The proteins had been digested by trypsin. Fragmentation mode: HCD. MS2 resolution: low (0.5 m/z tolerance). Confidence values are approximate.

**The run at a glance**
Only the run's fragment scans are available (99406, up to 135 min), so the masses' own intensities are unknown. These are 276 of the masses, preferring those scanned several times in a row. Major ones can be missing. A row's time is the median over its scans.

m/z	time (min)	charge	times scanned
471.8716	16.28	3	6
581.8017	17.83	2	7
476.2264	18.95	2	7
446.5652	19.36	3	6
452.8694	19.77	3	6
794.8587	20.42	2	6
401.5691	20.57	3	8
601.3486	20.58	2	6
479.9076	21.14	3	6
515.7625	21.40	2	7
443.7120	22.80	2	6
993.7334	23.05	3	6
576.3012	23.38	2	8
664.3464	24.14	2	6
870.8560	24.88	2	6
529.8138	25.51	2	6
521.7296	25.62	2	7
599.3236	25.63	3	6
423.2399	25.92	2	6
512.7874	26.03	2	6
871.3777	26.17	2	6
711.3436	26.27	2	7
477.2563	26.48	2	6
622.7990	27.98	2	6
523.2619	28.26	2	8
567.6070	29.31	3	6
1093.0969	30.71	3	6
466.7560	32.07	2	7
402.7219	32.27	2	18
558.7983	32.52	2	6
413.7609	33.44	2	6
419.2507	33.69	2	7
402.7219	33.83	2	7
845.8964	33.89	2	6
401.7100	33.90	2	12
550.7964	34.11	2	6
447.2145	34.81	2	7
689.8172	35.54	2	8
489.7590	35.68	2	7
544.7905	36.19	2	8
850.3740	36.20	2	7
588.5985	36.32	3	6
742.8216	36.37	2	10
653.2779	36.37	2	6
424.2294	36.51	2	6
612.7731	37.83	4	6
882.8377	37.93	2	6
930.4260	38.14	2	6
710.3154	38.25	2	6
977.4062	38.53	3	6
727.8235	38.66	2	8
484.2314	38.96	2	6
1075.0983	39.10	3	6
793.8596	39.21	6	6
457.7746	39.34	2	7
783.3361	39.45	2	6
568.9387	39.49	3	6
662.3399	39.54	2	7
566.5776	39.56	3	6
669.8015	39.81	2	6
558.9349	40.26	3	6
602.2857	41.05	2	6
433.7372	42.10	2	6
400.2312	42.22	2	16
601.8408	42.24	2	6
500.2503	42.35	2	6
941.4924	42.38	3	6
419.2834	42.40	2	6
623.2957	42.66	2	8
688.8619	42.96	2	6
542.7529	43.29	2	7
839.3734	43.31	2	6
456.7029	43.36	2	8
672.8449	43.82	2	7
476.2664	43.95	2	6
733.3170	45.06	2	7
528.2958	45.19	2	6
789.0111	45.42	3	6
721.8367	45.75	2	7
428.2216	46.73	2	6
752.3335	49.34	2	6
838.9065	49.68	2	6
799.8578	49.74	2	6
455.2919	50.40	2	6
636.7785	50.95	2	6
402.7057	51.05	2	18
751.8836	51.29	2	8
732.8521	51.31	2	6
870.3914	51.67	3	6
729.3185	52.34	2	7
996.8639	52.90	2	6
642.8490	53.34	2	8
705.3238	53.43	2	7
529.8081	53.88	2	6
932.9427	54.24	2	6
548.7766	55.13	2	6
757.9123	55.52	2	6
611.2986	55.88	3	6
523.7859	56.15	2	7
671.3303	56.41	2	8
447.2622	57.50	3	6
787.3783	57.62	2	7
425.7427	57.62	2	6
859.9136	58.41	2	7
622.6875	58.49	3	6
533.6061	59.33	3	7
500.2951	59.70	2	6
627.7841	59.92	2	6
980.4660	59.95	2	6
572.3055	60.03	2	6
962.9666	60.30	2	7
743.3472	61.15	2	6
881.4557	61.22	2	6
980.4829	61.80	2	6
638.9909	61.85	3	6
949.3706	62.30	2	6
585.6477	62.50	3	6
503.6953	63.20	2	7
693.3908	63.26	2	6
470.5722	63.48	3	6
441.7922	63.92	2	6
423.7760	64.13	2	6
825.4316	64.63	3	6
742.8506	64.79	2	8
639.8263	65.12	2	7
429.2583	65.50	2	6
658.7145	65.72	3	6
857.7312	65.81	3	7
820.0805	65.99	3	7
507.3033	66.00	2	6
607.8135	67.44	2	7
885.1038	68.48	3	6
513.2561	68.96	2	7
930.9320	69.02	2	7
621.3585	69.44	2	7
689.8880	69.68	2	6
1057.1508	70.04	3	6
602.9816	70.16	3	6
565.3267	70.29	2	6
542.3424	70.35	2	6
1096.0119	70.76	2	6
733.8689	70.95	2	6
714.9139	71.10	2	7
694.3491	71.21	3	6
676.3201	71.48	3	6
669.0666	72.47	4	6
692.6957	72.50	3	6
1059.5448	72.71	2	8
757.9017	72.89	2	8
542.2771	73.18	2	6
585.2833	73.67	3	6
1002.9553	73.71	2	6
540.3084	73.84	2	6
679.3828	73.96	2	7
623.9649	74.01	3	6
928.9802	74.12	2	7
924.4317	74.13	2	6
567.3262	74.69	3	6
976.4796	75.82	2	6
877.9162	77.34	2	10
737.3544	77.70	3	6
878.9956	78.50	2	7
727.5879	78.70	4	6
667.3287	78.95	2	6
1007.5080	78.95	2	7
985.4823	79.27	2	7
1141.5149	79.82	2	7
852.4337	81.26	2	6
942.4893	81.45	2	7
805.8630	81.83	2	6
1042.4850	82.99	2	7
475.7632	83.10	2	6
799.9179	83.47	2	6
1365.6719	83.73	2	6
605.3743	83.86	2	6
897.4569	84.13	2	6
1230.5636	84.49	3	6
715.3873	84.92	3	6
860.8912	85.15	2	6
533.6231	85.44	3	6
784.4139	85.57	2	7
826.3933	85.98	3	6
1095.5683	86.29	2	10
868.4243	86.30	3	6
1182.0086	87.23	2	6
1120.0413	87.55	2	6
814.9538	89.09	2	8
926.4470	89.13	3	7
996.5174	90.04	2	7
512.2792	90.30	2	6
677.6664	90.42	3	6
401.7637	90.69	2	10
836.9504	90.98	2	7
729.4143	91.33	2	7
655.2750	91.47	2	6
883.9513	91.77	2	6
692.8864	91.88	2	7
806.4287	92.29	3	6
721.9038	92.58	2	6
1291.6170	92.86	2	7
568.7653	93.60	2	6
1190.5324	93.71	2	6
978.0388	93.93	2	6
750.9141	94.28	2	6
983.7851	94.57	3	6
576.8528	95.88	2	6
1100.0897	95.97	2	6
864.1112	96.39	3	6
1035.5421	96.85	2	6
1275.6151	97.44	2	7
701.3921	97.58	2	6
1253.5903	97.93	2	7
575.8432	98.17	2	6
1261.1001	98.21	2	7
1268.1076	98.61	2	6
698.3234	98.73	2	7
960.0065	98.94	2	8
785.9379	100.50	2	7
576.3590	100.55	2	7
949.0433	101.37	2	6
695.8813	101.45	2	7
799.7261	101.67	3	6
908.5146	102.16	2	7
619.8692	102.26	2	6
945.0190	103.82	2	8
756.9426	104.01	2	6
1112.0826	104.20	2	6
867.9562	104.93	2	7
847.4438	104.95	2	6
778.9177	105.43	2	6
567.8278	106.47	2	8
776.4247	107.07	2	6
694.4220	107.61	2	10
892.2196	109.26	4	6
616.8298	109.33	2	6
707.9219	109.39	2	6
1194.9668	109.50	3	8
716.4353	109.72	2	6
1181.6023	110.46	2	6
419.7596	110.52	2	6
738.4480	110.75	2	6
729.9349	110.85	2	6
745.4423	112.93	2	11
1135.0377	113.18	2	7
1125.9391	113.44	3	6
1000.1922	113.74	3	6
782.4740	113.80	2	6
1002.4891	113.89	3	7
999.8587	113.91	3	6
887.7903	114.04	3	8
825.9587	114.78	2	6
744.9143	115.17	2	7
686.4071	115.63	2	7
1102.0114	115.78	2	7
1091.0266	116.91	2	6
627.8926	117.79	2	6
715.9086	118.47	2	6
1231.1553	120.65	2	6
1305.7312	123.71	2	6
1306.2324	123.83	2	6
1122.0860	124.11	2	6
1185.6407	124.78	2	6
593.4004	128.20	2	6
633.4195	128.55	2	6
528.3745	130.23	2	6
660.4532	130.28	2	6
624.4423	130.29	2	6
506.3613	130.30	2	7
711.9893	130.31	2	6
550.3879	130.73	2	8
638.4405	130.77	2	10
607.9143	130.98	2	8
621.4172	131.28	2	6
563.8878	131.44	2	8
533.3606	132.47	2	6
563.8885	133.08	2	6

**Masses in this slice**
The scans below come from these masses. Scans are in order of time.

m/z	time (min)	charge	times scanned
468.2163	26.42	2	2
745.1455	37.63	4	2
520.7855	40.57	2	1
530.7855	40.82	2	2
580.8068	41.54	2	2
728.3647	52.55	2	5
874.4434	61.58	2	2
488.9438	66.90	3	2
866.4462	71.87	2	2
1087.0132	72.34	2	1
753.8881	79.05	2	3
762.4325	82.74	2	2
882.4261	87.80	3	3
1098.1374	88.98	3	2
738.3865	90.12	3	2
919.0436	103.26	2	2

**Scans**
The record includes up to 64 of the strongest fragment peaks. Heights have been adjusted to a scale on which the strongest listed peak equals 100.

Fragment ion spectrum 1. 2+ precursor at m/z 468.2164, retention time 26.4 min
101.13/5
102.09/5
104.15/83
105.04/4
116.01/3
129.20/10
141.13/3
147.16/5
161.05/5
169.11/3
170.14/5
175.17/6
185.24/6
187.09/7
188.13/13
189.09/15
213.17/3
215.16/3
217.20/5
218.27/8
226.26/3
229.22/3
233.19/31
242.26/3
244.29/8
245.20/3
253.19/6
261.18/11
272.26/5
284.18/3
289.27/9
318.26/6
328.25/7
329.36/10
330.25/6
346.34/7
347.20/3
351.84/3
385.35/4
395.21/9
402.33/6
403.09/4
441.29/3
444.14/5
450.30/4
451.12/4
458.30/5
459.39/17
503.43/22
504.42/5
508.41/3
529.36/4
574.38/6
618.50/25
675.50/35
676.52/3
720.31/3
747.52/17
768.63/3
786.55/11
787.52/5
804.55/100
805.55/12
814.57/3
Matched peaks: y1 = 175.17, b2 = 189.09, y2-NH3 = 272.26, y2 = 289.27, b3 = 318.26, y3-NH3 = 385.35, y3 = 402.33, parent-H2O²⁺ = 459.39, y4 = 503.43, y4+i = 504.42, y5 = 618.50, y6 = 747.52, y7-H2O = 786.55, y7 = 804.55, y7+i = 805.55
Peptide call: MGEDTINR
Estimated confidence: 99%

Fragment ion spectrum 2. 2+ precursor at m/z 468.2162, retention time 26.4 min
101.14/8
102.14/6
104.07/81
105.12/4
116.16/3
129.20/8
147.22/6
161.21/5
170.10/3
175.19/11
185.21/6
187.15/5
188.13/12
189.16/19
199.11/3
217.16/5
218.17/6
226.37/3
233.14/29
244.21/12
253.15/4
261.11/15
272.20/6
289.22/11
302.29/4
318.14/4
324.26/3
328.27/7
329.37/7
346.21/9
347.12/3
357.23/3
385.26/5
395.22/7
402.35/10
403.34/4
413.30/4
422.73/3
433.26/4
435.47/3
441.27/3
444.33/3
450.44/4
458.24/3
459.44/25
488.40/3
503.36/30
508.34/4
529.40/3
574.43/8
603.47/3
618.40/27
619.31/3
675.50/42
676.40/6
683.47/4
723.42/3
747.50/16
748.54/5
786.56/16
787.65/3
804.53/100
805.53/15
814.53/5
The same precursor as scan 1 and at about the same time. The peaks in common include scan 1's b3, y1, y2, y3, y4, y5, y6 and y7.
Matched peaks: a2 = 161.21, y1 = 175.19, b2 = 189.16, y2-NH3 = 272.20, y2 = 289.22, b3 = 318.14, y3-NH3 = 385.26, y3 = 402.35, y3+i = 403.34, b4 = 433.26, parent-H2O²⁺ = 459.44, y4 = 503.36, y5 = 618.40, y6 = 747.50, y6+i = 748.54, y7 = 804.53, y7+i = 805.53
Peptide call: MGEDTINR
Estimated confidence: 99%

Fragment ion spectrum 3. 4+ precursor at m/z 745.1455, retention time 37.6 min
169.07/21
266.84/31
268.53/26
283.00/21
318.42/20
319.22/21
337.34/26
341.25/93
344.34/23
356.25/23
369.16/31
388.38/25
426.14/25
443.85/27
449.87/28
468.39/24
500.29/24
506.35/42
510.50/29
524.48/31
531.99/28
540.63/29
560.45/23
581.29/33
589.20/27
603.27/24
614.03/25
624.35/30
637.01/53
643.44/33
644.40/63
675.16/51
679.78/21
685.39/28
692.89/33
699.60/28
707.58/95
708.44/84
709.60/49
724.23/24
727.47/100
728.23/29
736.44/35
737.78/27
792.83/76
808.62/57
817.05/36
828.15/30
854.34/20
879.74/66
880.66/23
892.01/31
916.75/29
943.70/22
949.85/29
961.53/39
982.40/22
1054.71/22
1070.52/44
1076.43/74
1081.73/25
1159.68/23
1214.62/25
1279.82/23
Matched peaks: b3-H2O = 337.34, y3 = 341.25, b9²⁺ = 524.48, b12²⁺ = 699.60, y7 = 707.58, b20³⁺ = 724.23, y8 = 808.62, y9 = 879.74, y9+i = 880.66, b16²⁺ = 892.01, y11 = 1081.73, y13-NH3 = 1279.82
Peptide call: RTPPQQPQNPRPGQVTNTTATPTPAPPK
Estimated confidence: 90%

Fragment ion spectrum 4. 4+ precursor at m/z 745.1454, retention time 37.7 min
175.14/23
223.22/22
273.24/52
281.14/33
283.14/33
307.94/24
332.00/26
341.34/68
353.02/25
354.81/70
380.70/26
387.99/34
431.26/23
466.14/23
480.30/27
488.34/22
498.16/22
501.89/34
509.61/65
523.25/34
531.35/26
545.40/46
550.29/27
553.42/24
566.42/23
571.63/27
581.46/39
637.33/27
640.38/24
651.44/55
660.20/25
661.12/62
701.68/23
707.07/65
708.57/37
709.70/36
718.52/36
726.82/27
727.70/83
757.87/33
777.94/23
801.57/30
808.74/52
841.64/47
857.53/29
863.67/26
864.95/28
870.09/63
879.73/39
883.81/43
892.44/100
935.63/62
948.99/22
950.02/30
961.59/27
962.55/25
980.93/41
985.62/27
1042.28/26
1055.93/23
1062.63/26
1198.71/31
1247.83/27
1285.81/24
The same precursor as scan 3 and at about the same time. The peaks in common include scan 3's b16²⁺, y3, y8 and y9.
Matched peaks: y3 = 341.34, y5 = 509.61, b6 = 708.57, y22³⁺ or b21³⁺ = 757.87, y8 = 808.74, b15²⁺ = 841.64, y9 = 879.73, b16²⁺ = 892.44, b17²⁺ = 948.99, y10 = 980.93
Peptide call: RTPPQQPQNPRPGQVTNTTATPTPAPPK
Estimated confidence: 90%

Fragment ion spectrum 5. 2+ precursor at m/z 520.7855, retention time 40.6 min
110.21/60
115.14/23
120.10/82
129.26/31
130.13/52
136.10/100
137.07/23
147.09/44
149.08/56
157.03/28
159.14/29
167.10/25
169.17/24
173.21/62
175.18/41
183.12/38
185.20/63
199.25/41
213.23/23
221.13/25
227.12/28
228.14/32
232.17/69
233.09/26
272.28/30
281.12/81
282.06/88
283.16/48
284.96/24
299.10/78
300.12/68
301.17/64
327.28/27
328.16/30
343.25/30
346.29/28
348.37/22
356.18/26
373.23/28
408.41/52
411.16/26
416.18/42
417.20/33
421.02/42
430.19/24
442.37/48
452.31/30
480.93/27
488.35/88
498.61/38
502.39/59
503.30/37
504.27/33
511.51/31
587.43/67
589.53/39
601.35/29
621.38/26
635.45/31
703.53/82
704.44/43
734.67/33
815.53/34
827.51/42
Matched peaks: imm H = 110.21, imm F = 120.10, y1-H2O = 157.03, a2 = 173.21, y1 = 175.18, y2 = 232.17, y3-H2O = 327.28, y7²⁺ = 421.02, y4 = 442.37, b4 = 452.31, y5 = 589.53, y6 = 703.53, y6+i = 704.44
Peptide call: SIHNFPIGR
Estimated confidence: 99%

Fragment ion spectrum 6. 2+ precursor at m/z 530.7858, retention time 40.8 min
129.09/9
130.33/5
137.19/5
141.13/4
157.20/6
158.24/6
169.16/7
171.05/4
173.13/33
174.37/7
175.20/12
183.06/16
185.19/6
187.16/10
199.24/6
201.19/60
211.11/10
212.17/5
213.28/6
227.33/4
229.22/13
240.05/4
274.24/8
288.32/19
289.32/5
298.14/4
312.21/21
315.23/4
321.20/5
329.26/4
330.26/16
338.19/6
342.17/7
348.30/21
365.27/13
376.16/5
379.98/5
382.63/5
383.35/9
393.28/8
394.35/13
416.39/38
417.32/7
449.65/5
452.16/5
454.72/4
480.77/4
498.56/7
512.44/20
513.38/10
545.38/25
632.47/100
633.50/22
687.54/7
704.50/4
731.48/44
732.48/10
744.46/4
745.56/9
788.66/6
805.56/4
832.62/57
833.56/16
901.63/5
Matched peaks: y1-H2O = 157.20, y1 = 175.20, a2 = 201.19, b2-H2O = 211.11, b2 = 229.22, y2 = 288.32, b3-H2O = 312.21, b3 = 330.26, y4 = 416.39, y4+i = 417.32, y5 = 545.38, y6 = 632.47, y6+i = 633.50, y7 = 731.48, y7+i = 732.48, y8 = 832.62, y8+i = 833.56
Peptide call: EVTVSEGALR
Estimated confidence: 99%

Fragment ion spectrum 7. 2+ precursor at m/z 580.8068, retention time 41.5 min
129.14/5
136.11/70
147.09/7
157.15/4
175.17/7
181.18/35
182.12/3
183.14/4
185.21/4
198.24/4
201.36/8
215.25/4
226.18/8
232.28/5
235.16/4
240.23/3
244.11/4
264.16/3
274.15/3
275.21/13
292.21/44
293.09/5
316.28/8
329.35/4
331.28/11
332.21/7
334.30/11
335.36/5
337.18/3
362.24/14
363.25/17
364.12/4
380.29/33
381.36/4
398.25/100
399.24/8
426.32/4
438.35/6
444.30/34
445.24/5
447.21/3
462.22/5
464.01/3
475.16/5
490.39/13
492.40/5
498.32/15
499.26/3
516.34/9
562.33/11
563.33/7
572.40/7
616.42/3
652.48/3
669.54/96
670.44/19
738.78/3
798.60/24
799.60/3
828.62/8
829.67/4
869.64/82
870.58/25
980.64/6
Matched peaks: y1-H2O = 157.15, y1 = 175.17, y2-NH3 = 215.25, y2 = 232.28, a2 = 264.16, b2-H2O = 274.15, b2-NH3 = 275.21, b2 = 292.21, y3 = 331.28, b3 = 363.25, b3+i = 364.12, y4 = 444.30, y4+i = 445.24, b4-NH3 = 475.16, y9-H2O²⁺ = 490.39, b4 = 492.40, y6-NH3 = 652.48, y6 = 669.54, y6+i = 670.44, y7 = 798.60, y7+i = 799.60, y8 = 869.64, y8+i = 870.58, y9-NH3 = 980.64
Peptide call: YQAEPQIVGR
Estimated confidence: 99%

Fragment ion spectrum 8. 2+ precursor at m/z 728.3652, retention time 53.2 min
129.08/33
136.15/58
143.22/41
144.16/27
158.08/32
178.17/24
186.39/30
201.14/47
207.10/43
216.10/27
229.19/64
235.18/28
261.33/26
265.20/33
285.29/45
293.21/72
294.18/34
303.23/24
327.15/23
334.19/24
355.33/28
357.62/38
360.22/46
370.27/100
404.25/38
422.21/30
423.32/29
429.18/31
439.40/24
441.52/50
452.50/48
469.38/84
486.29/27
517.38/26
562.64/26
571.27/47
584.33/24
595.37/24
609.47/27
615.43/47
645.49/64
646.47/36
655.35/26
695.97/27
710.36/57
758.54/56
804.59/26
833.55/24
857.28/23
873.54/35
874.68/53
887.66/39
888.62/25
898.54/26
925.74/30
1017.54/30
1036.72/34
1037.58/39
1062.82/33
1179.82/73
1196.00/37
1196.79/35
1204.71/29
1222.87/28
Matched peaks: none made
Peptide call: unassigned

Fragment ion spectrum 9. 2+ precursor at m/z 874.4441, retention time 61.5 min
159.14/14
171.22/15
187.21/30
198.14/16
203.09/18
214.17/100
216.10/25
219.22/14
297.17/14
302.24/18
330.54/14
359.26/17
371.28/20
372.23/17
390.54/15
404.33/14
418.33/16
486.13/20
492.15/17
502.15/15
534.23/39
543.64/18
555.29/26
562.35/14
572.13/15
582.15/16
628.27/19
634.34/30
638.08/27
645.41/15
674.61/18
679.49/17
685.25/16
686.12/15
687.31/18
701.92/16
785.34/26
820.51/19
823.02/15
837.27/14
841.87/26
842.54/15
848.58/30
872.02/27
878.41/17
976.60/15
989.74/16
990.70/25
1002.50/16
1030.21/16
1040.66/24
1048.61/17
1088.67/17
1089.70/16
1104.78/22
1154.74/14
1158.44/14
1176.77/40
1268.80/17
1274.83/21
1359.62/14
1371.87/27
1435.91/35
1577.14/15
Matched peaks: b2 = 214.17, y11²⁺ = 634.34, y5-H2O = 645.41, y7 = 848.58, y8 = 976.60, y10 = 1104.78, y13 = 1435.91
Peptide call: VNVPAYGAQGQVLEM[Oxidation]R
Estimated confidence: 90%

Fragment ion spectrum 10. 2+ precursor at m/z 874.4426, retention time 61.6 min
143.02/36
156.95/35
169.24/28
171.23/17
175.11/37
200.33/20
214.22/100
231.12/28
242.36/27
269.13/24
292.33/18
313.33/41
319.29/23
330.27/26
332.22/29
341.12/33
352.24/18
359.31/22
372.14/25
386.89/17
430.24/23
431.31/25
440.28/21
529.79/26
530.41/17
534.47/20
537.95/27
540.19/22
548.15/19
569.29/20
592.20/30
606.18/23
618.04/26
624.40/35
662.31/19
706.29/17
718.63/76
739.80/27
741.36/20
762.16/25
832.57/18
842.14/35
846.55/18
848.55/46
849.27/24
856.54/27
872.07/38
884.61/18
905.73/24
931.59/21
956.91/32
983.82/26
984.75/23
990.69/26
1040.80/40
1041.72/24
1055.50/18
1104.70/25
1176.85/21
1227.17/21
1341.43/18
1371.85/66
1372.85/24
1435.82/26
Same precursor as scan 9 and at about the same time. Recurring here: that scan's b2, y7, y10 and y13.
Matched peaks: y1 = 175.11, b2 = 214.22, b3 = 313.33, y13²⁺ = 718.63, y7 = 848.55, y10 = 1104.70, y13 = 1435.82
Peptide call: VNVPAYGAQGQVLEM[Oxidation]R
Estimated confidence: 90%

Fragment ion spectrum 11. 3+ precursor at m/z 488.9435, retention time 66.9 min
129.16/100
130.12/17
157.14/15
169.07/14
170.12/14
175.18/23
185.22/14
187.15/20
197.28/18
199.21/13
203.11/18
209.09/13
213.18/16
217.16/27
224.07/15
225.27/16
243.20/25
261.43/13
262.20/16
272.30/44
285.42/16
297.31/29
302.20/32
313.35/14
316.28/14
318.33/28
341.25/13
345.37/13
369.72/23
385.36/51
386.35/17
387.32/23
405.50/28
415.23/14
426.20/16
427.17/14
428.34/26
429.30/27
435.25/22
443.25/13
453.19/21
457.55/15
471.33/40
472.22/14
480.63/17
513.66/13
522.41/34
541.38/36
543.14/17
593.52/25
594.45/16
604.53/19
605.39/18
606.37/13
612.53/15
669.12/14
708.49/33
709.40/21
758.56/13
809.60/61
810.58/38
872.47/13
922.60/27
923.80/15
Matched peaks: y1 = 175.18, b2-NH3 = 225.27, y2 = 272.30, y5²⁺ = 297.31, y3 = 385.36, y3+i = 386.35, y7²⁺ = 405.50, y4 = 522.41, y5 = 593.52, y11²⁺ = 612.53, y12²⁺ = 669.12, y6 = 708.49, y7 = 809.60, y7+i = 810.58, b8 = 872.47, y8 = 922.60, y8+i = 923.80
Peptide call: KLSDVLTDAHLPR
Estimated confidence: 99%

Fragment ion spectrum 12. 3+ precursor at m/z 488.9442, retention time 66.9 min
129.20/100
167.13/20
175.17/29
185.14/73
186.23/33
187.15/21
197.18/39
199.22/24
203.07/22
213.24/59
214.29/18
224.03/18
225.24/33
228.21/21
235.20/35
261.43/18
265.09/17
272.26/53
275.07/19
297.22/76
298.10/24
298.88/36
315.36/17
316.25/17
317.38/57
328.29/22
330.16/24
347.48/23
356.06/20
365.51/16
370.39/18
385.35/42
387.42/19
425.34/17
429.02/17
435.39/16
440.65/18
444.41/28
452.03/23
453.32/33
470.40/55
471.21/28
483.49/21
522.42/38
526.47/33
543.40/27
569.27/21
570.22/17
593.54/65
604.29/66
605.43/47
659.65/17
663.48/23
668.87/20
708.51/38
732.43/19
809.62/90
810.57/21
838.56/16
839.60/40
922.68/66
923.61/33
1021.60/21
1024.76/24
Same precursor as scan 11 and at about the same time. The peaks in common include that scan's y2, y3, y4, y5, y6, y7, y8 and y12²⁺.
Matched peaks: y1 = 175.17, b2-NH3 = 225.24, y2 = 272.26, b7-H2O²⁺ = 370.39, y3 = 385.35, b4 = 444.41, y4 = 522.42, b5 = 543.40, y5 = 593.54, y12²⁺ = 668.87, y6 = 708.51, y7 = 809.62, y7+i = 810.57, y8 = 922.68, y8+i = 923.61, y9 = 1021.60
Peptide call: KLSDVLTDAHLPR
Estimated confidence: 99%

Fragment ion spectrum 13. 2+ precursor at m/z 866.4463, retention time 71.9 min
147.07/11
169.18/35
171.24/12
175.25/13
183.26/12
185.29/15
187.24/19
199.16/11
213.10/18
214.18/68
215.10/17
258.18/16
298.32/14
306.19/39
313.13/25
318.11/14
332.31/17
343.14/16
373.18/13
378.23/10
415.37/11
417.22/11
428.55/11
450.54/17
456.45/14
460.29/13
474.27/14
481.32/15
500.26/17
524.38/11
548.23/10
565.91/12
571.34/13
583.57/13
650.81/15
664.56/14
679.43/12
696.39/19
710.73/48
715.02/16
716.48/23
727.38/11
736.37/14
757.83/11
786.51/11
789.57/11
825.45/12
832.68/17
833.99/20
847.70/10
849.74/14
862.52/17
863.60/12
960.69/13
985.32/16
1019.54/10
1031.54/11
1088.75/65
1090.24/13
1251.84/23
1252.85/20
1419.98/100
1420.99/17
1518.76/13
Compared with scan 10, the neutral mass is about 15.99 Da lighter. Recurring here: scan 10's b2, b3 and y1. Shifted by that mass, divided by the ion's charge: scan 10's y7 to 832.68, y10 to 1088.75, y13 to 1419.98, y13²⁺ to 710.73.
Matched peaks: y1 = 175.25, b2 = 214.18, y2 = 306.19, b3 = 313.13, b5 = 481.32, y4 = 548.23, y13²⁺ = 710.73, y7 = 832.68, y8 = 960.69, y9 = 1031.54, y10 = 1088.75, y11 = 1251.84, y11+i = 1252.85, y13 = 1419.98, y13+i = 1420.99, y14 = 1518.76
Peptide call: VNVPAYGAQGQVLEMR
Estimated confidence: 99%

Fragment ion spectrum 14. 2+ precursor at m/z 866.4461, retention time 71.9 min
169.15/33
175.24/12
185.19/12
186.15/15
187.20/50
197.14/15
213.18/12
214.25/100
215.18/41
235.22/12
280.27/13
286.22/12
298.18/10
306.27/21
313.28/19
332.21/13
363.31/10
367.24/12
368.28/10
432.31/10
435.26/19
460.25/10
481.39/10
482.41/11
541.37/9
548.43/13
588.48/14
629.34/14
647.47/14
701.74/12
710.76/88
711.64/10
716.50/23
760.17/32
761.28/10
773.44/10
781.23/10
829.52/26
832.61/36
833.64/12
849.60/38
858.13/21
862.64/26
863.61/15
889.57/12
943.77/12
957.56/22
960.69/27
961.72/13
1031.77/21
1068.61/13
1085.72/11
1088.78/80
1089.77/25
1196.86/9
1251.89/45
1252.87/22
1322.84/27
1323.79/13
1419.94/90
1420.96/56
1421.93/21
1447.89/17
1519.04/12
The same precursor as scan 13 and at about the same time. The peaks in common include scan 13's y7, y8, y9, y10, y11, y13, y13²⁺ and y14.
Matched peaks: y1 = 175.24, a2 = 186.15, b2-NH3 = 197.14, b2 = 214.25, y2 = 306.27, b3 = 313.28, y3 = 435.26, b5 = 481.39, y4 = 548.43, y5 = 647.47, b7 or y13-H2O²⁺ = 701.74, y13²⁺ = 710.76, y14²⁺ = 760.17, y7 = 832.61, y7+i = 833.64, b10 = 957.56, y8 = 960.69, y8+i = 961.72, y9 = 1031.77, b11-NH3 = 1068.61, b11 = 1085.72, y10 = 1088.78, y10+i = 1089.77, y11 = 1251.89, y11+i = 1252.87, y12 = 1322.84, y12+i = 1323.79, y13 = 1419.94, y13+i = 1420.96, y14 = 1519.04
Peptide call: VNVPAYGAQGQVLEMR
Estimated confidence: 99%

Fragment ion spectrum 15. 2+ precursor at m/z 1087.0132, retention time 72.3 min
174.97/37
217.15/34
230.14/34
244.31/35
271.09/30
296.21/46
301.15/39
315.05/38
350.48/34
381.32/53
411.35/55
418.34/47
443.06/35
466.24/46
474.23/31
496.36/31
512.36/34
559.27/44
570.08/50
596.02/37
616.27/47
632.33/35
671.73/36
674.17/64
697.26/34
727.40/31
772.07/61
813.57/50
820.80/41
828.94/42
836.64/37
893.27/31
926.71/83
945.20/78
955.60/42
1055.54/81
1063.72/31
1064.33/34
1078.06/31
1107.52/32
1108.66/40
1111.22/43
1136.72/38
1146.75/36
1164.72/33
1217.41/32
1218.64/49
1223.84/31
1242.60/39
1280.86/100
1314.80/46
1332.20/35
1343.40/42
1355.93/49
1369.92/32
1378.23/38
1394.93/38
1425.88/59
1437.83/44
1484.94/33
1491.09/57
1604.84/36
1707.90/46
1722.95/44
Matched peaks: none made
Peptide call: no reliable match

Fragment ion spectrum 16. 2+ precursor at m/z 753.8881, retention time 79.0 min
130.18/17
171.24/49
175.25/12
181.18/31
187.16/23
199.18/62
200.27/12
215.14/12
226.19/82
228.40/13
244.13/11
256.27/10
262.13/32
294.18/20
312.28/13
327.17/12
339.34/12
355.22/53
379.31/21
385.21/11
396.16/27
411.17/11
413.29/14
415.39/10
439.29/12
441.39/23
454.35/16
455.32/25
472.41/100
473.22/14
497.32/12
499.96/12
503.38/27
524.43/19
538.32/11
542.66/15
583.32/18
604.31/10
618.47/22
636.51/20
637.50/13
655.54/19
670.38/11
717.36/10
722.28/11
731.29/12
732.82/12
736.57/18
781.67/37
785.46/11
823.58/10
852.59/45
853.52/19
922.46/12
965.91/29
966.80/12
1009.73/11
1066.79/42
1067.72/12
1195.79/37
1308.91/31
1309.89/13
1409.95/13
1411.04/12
Matched peaks: y1-NH3 = 130.18, a2 = 171.24, b2-H2O = 181.18, b2 = 199.18, y2 = 262.13, b3 = 312.28, a4 = 413.29, b4 = 441.39, y4 = 503.38, b5-H2O = 524.43, b5 = 542.66, y5 = 618.47, b6 = 655.54, y6 = 781.67, y7 = 852.59, y7+i = 853.52, y9 = 1066.79, y9+i = 1067.72, y10 = 1195.79, y11 = 1308.91, y11+i = 1309.89, y12 = 1409.95, y12+i = 1411.04
Peptide call: PTIETLAYDQIDK
Estimated confidence: 99%

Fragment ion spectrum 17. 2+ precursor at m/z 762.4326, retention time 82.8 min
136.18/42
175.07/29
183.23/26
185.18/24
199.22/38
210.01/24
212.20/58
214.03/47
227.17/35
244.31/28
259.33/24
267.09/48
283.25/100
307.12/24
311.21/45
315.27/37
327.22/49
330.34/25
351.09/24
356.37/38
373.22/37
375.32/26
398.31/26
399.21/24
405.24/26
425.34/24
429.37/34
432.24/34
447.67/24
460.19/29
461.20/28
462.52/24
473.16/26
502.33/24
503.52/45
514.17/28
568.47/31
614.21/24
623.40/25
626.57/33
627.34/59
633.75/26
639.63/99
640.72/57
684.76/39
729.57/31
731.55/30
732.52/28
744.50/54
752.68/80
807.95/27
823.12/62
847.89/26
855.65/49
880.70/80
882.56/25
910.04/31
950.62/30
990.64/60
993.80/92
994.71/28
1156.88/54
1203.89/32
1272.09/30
Matched peaks: imm Y = 136.18, y2 = 244.31, y3 = 315.27, y4 = 429.37, b6-H2O = 626.57, y6 = 639.63, y12²⁺ = 684.76, y7 = 752.68, y8 = 880.70, y9 = 993.80, y9+i = 994.71, y10 = 1156.88
Peptide call: VGPNYLQLPINAPK
Estimated confidence: 99%

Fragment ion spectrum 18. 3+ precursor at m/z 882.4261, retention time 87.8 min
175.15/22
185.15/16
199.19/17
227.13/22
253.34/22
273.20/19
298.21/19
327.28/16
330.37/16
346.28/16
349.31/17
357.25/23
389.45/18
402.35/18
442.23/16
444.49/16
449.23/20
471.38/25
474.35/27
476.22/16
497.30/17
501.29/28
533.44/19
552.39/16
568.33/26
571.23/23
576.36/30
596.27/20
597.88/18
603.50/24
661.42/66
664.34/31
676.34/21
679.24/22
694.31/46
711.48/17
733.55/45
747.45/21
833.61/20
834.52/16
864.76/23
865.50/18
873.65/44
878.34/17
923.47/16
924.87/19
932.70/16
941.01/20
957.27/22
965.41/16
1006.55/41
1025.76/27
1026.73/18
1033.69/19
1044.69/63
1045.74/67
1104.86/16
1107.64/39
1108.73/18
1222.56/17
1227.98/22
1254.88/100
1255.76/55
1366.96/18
Matched peaks: y1 = 175.15, b5 = 497.30, y5 = 661.42, b7 = 733.55, b16²⁺ = 878.34, y16²⁺ = 957.27, y8 = 1006.55, y17²⁺ = 1025.76, b10 = 1044.69, y9 = 1107.64, y9+i = 1108.73, b12 or y10 = 1254.88
Peptide call: [Gln->pyro-Glu]-QLSGQVHPVDPLHFTDTEPYPER
Estimated confidence: 99%

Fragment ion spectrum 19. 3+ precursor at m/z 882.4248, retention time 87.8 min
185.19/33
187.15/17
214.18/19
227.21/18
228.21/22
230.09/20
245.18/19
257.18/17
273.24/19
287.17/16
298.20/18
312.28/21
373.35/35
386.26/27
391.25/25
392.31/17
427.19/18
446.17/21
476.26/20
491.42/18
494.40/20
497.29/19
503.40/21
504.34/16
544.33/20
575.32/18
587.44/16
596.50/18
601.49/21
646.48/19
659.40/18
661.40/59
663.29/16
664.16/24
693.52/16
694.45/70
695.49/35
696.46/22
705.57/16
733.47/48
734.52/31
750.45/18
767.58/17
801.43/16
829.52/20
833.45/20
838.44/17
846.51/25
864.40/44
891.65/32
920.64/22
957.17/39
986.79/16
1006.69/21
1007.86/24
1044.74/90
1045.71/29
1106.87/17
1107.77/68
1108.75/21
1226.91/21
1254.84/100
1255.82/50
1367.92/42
Same precursor as scan 18 and at about the same time. Shared peaks include scan 18's b5, b7, b10, y5, y8, y9 and y16²⁺.
Matched peaks: b3 = 312.28, b5 = 497.29, b6 = 596.50, y5 = 661.40, a7 = 705.57, b7 = 733.47, y13²⁺ = 801.43, y7 = 891.65, y16²⁺ = 957.17, y8 = 1006.69, b10 = 1044.74, b10+i = 1045.71, y9 = 1107.77, y9+i = 1108.75, y10 or b12 = 1254.84
Peptide call: [Gln->pyro-Glu]-QLSGQVHPVDPLHFTDTEPYPER
Estimated confidence: 99%

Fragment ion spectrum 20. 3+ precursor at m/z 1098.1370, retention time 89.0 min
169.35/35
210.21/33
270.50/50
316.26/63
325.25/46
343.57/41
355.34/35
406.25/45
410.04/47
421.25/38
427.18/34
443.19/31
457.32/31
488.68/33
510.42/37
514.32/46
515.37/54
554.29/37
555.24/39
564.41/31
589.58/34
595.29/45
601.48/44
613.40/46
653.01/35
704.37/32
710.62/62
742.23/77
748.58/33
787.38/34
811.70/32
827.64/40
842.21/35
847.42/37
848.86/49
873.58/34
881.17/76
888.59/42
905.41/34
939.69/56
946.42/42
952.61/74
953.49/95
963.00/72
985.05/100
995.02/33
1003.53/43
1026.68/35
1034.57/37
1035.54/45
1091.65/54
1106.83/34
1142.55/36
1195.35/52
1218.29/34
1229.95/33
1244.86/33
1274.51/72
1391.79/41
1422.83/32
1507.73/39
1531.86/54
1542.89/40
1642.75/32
Matched peaks: none made
Peptide call: no confident match

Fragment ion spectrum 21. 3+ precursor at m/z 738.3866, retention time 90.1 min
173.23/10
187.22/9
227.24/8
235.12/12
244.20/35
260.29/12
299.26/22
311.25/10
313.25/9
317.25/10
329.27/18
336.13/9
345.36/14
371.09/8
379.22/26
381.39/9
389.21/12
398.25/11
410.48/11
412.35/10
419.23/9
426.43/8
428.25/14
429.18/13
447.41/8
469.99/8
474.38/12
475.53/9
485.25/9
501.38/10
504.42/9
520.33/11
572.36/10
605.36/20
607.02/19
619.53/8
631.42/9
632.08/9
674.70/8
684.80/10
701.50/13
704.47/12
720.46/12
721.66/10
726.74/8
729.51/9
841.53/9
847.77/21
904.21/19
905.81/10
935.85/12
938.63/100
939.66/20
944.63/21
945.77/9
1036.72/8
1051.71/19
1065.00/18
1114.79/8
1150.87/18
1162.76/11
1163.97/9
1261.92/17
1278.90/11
Matched peaks: b3 = 244.20, y2 = 260.29, a4 = 379.22, b4-H2O or y3 = 389.21, y8²⁺ = 469.99, y4 = 504.42, b5 = 520.33, y5 = 605.36, y6 = 704.47, y7 = 841.53, y15²⁺ = 847.77, y16²⁺ or b17-H2O²⁺ = 904.21, y8 = 938.63, y8+i = 939.66, y9 = 1051.71, y10 = 1150.87, b11 = 1162.76, y11 = 1278.90
Peptide call: AGDYLSQTVQVIPHVTDEIK
Estimated confidence: 99%

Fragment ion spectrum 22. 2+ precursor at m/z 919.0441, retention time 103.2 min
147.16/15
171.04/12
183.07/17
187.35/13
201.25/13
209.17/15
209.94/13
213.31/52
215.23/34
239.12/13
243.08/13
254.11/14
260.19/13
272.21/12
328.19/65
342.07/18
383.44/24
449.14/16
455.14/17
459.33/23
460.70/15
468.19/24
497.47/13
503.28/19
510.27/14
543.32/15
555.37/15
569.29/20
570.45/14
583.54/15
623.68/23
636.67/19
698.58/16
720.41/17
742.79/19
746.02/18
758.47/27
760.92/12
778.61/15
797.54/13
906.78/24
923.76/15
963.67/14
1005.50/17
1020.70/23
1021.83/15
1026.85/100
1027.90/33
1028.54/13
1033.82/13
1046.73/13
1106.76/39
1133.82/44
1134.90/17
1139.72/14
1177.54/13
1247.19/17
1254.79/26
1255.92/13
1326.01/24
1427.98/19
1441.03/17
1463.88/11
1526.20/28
Matched peaks: b2 = 213.31, a4 = 383.44, b6 = 583.54, b7 = 698.58, y9 = 1026.85, y9+i = 1027.90, y10 = 1139.72, y11 = 1254.79, y11+i = 1255.92, y12 = 1326.01, y14 = 1526.20
Peptide call: VLVVTADIPLVTAEQLR
Estimated confidence: 90%

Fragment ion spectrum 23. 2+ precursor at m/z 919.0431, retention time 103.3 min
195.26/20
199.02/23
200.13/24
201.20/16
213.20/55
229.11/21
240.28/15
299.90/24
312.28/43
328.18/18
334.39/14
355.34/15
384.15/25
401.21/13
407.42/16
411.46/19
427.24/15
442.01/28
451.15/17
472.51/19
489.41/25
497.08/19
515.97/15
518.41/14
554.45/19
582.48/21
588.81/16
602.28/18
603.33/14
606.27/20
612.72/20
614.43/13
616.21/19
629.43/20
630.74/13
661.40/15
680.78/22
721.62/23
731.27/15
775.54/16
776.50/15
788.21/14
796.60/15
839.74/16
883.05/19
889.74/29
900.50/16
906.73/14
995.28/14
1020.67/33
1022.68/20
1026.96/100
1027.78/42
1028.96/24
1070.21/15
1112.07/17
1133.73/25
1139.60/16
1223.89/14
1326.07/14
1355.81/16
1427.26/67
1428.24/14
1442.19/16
Same precursor as scan 22 and at about the same time. Shared peaks include that scan's b2, y9, y10 and y12.
Matched peaks: b2-H2O = 195.26, b2 = 213.20, b3 = 312.28, b4 = 411.46, y9 = 1026.96, y9+i = 1027.78, y10 = 1139.60, y12 = 1326.07, y13 = 1427.26, y13+i = 1428.24
Peptide call: VLVVTADIPLVTAEQLR
Estimated confidence: 90%

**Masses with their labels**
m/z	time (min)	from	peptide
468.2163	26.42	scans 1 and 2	MGEDTINR
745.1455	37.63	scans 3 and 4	RTPPQQPQNPRPGQVTNTTATPTPAPPK
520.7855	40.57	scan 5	SIHNFPIGR
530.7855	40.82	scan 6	EVTVSEGALR
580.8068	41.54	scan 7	YQAEPQIVGR
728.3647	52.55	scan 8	no label
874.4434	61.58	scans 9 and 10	VNVPAYGAQGQVLEM[Oxidation]R
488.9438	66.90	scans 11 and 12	KLSDVLTDAHLPR
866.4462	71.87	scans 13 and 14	VNVPAYGAQGQVLEMR
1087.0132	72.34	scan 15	no label
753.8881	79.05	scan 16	PTIETLAYDQIDK
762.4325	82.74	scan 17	VGPNYLQLPINAPK
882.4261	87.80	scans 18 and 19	[Gln->pyro-Glu]-QLSGQVHPVDPLHFTDTEPYPER
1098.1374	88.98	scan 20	no label
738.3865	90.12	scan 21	AGDYLSQTVQVIPHVTDEIK
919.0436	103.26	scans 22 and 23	VLVVTADIPLVTAEQLR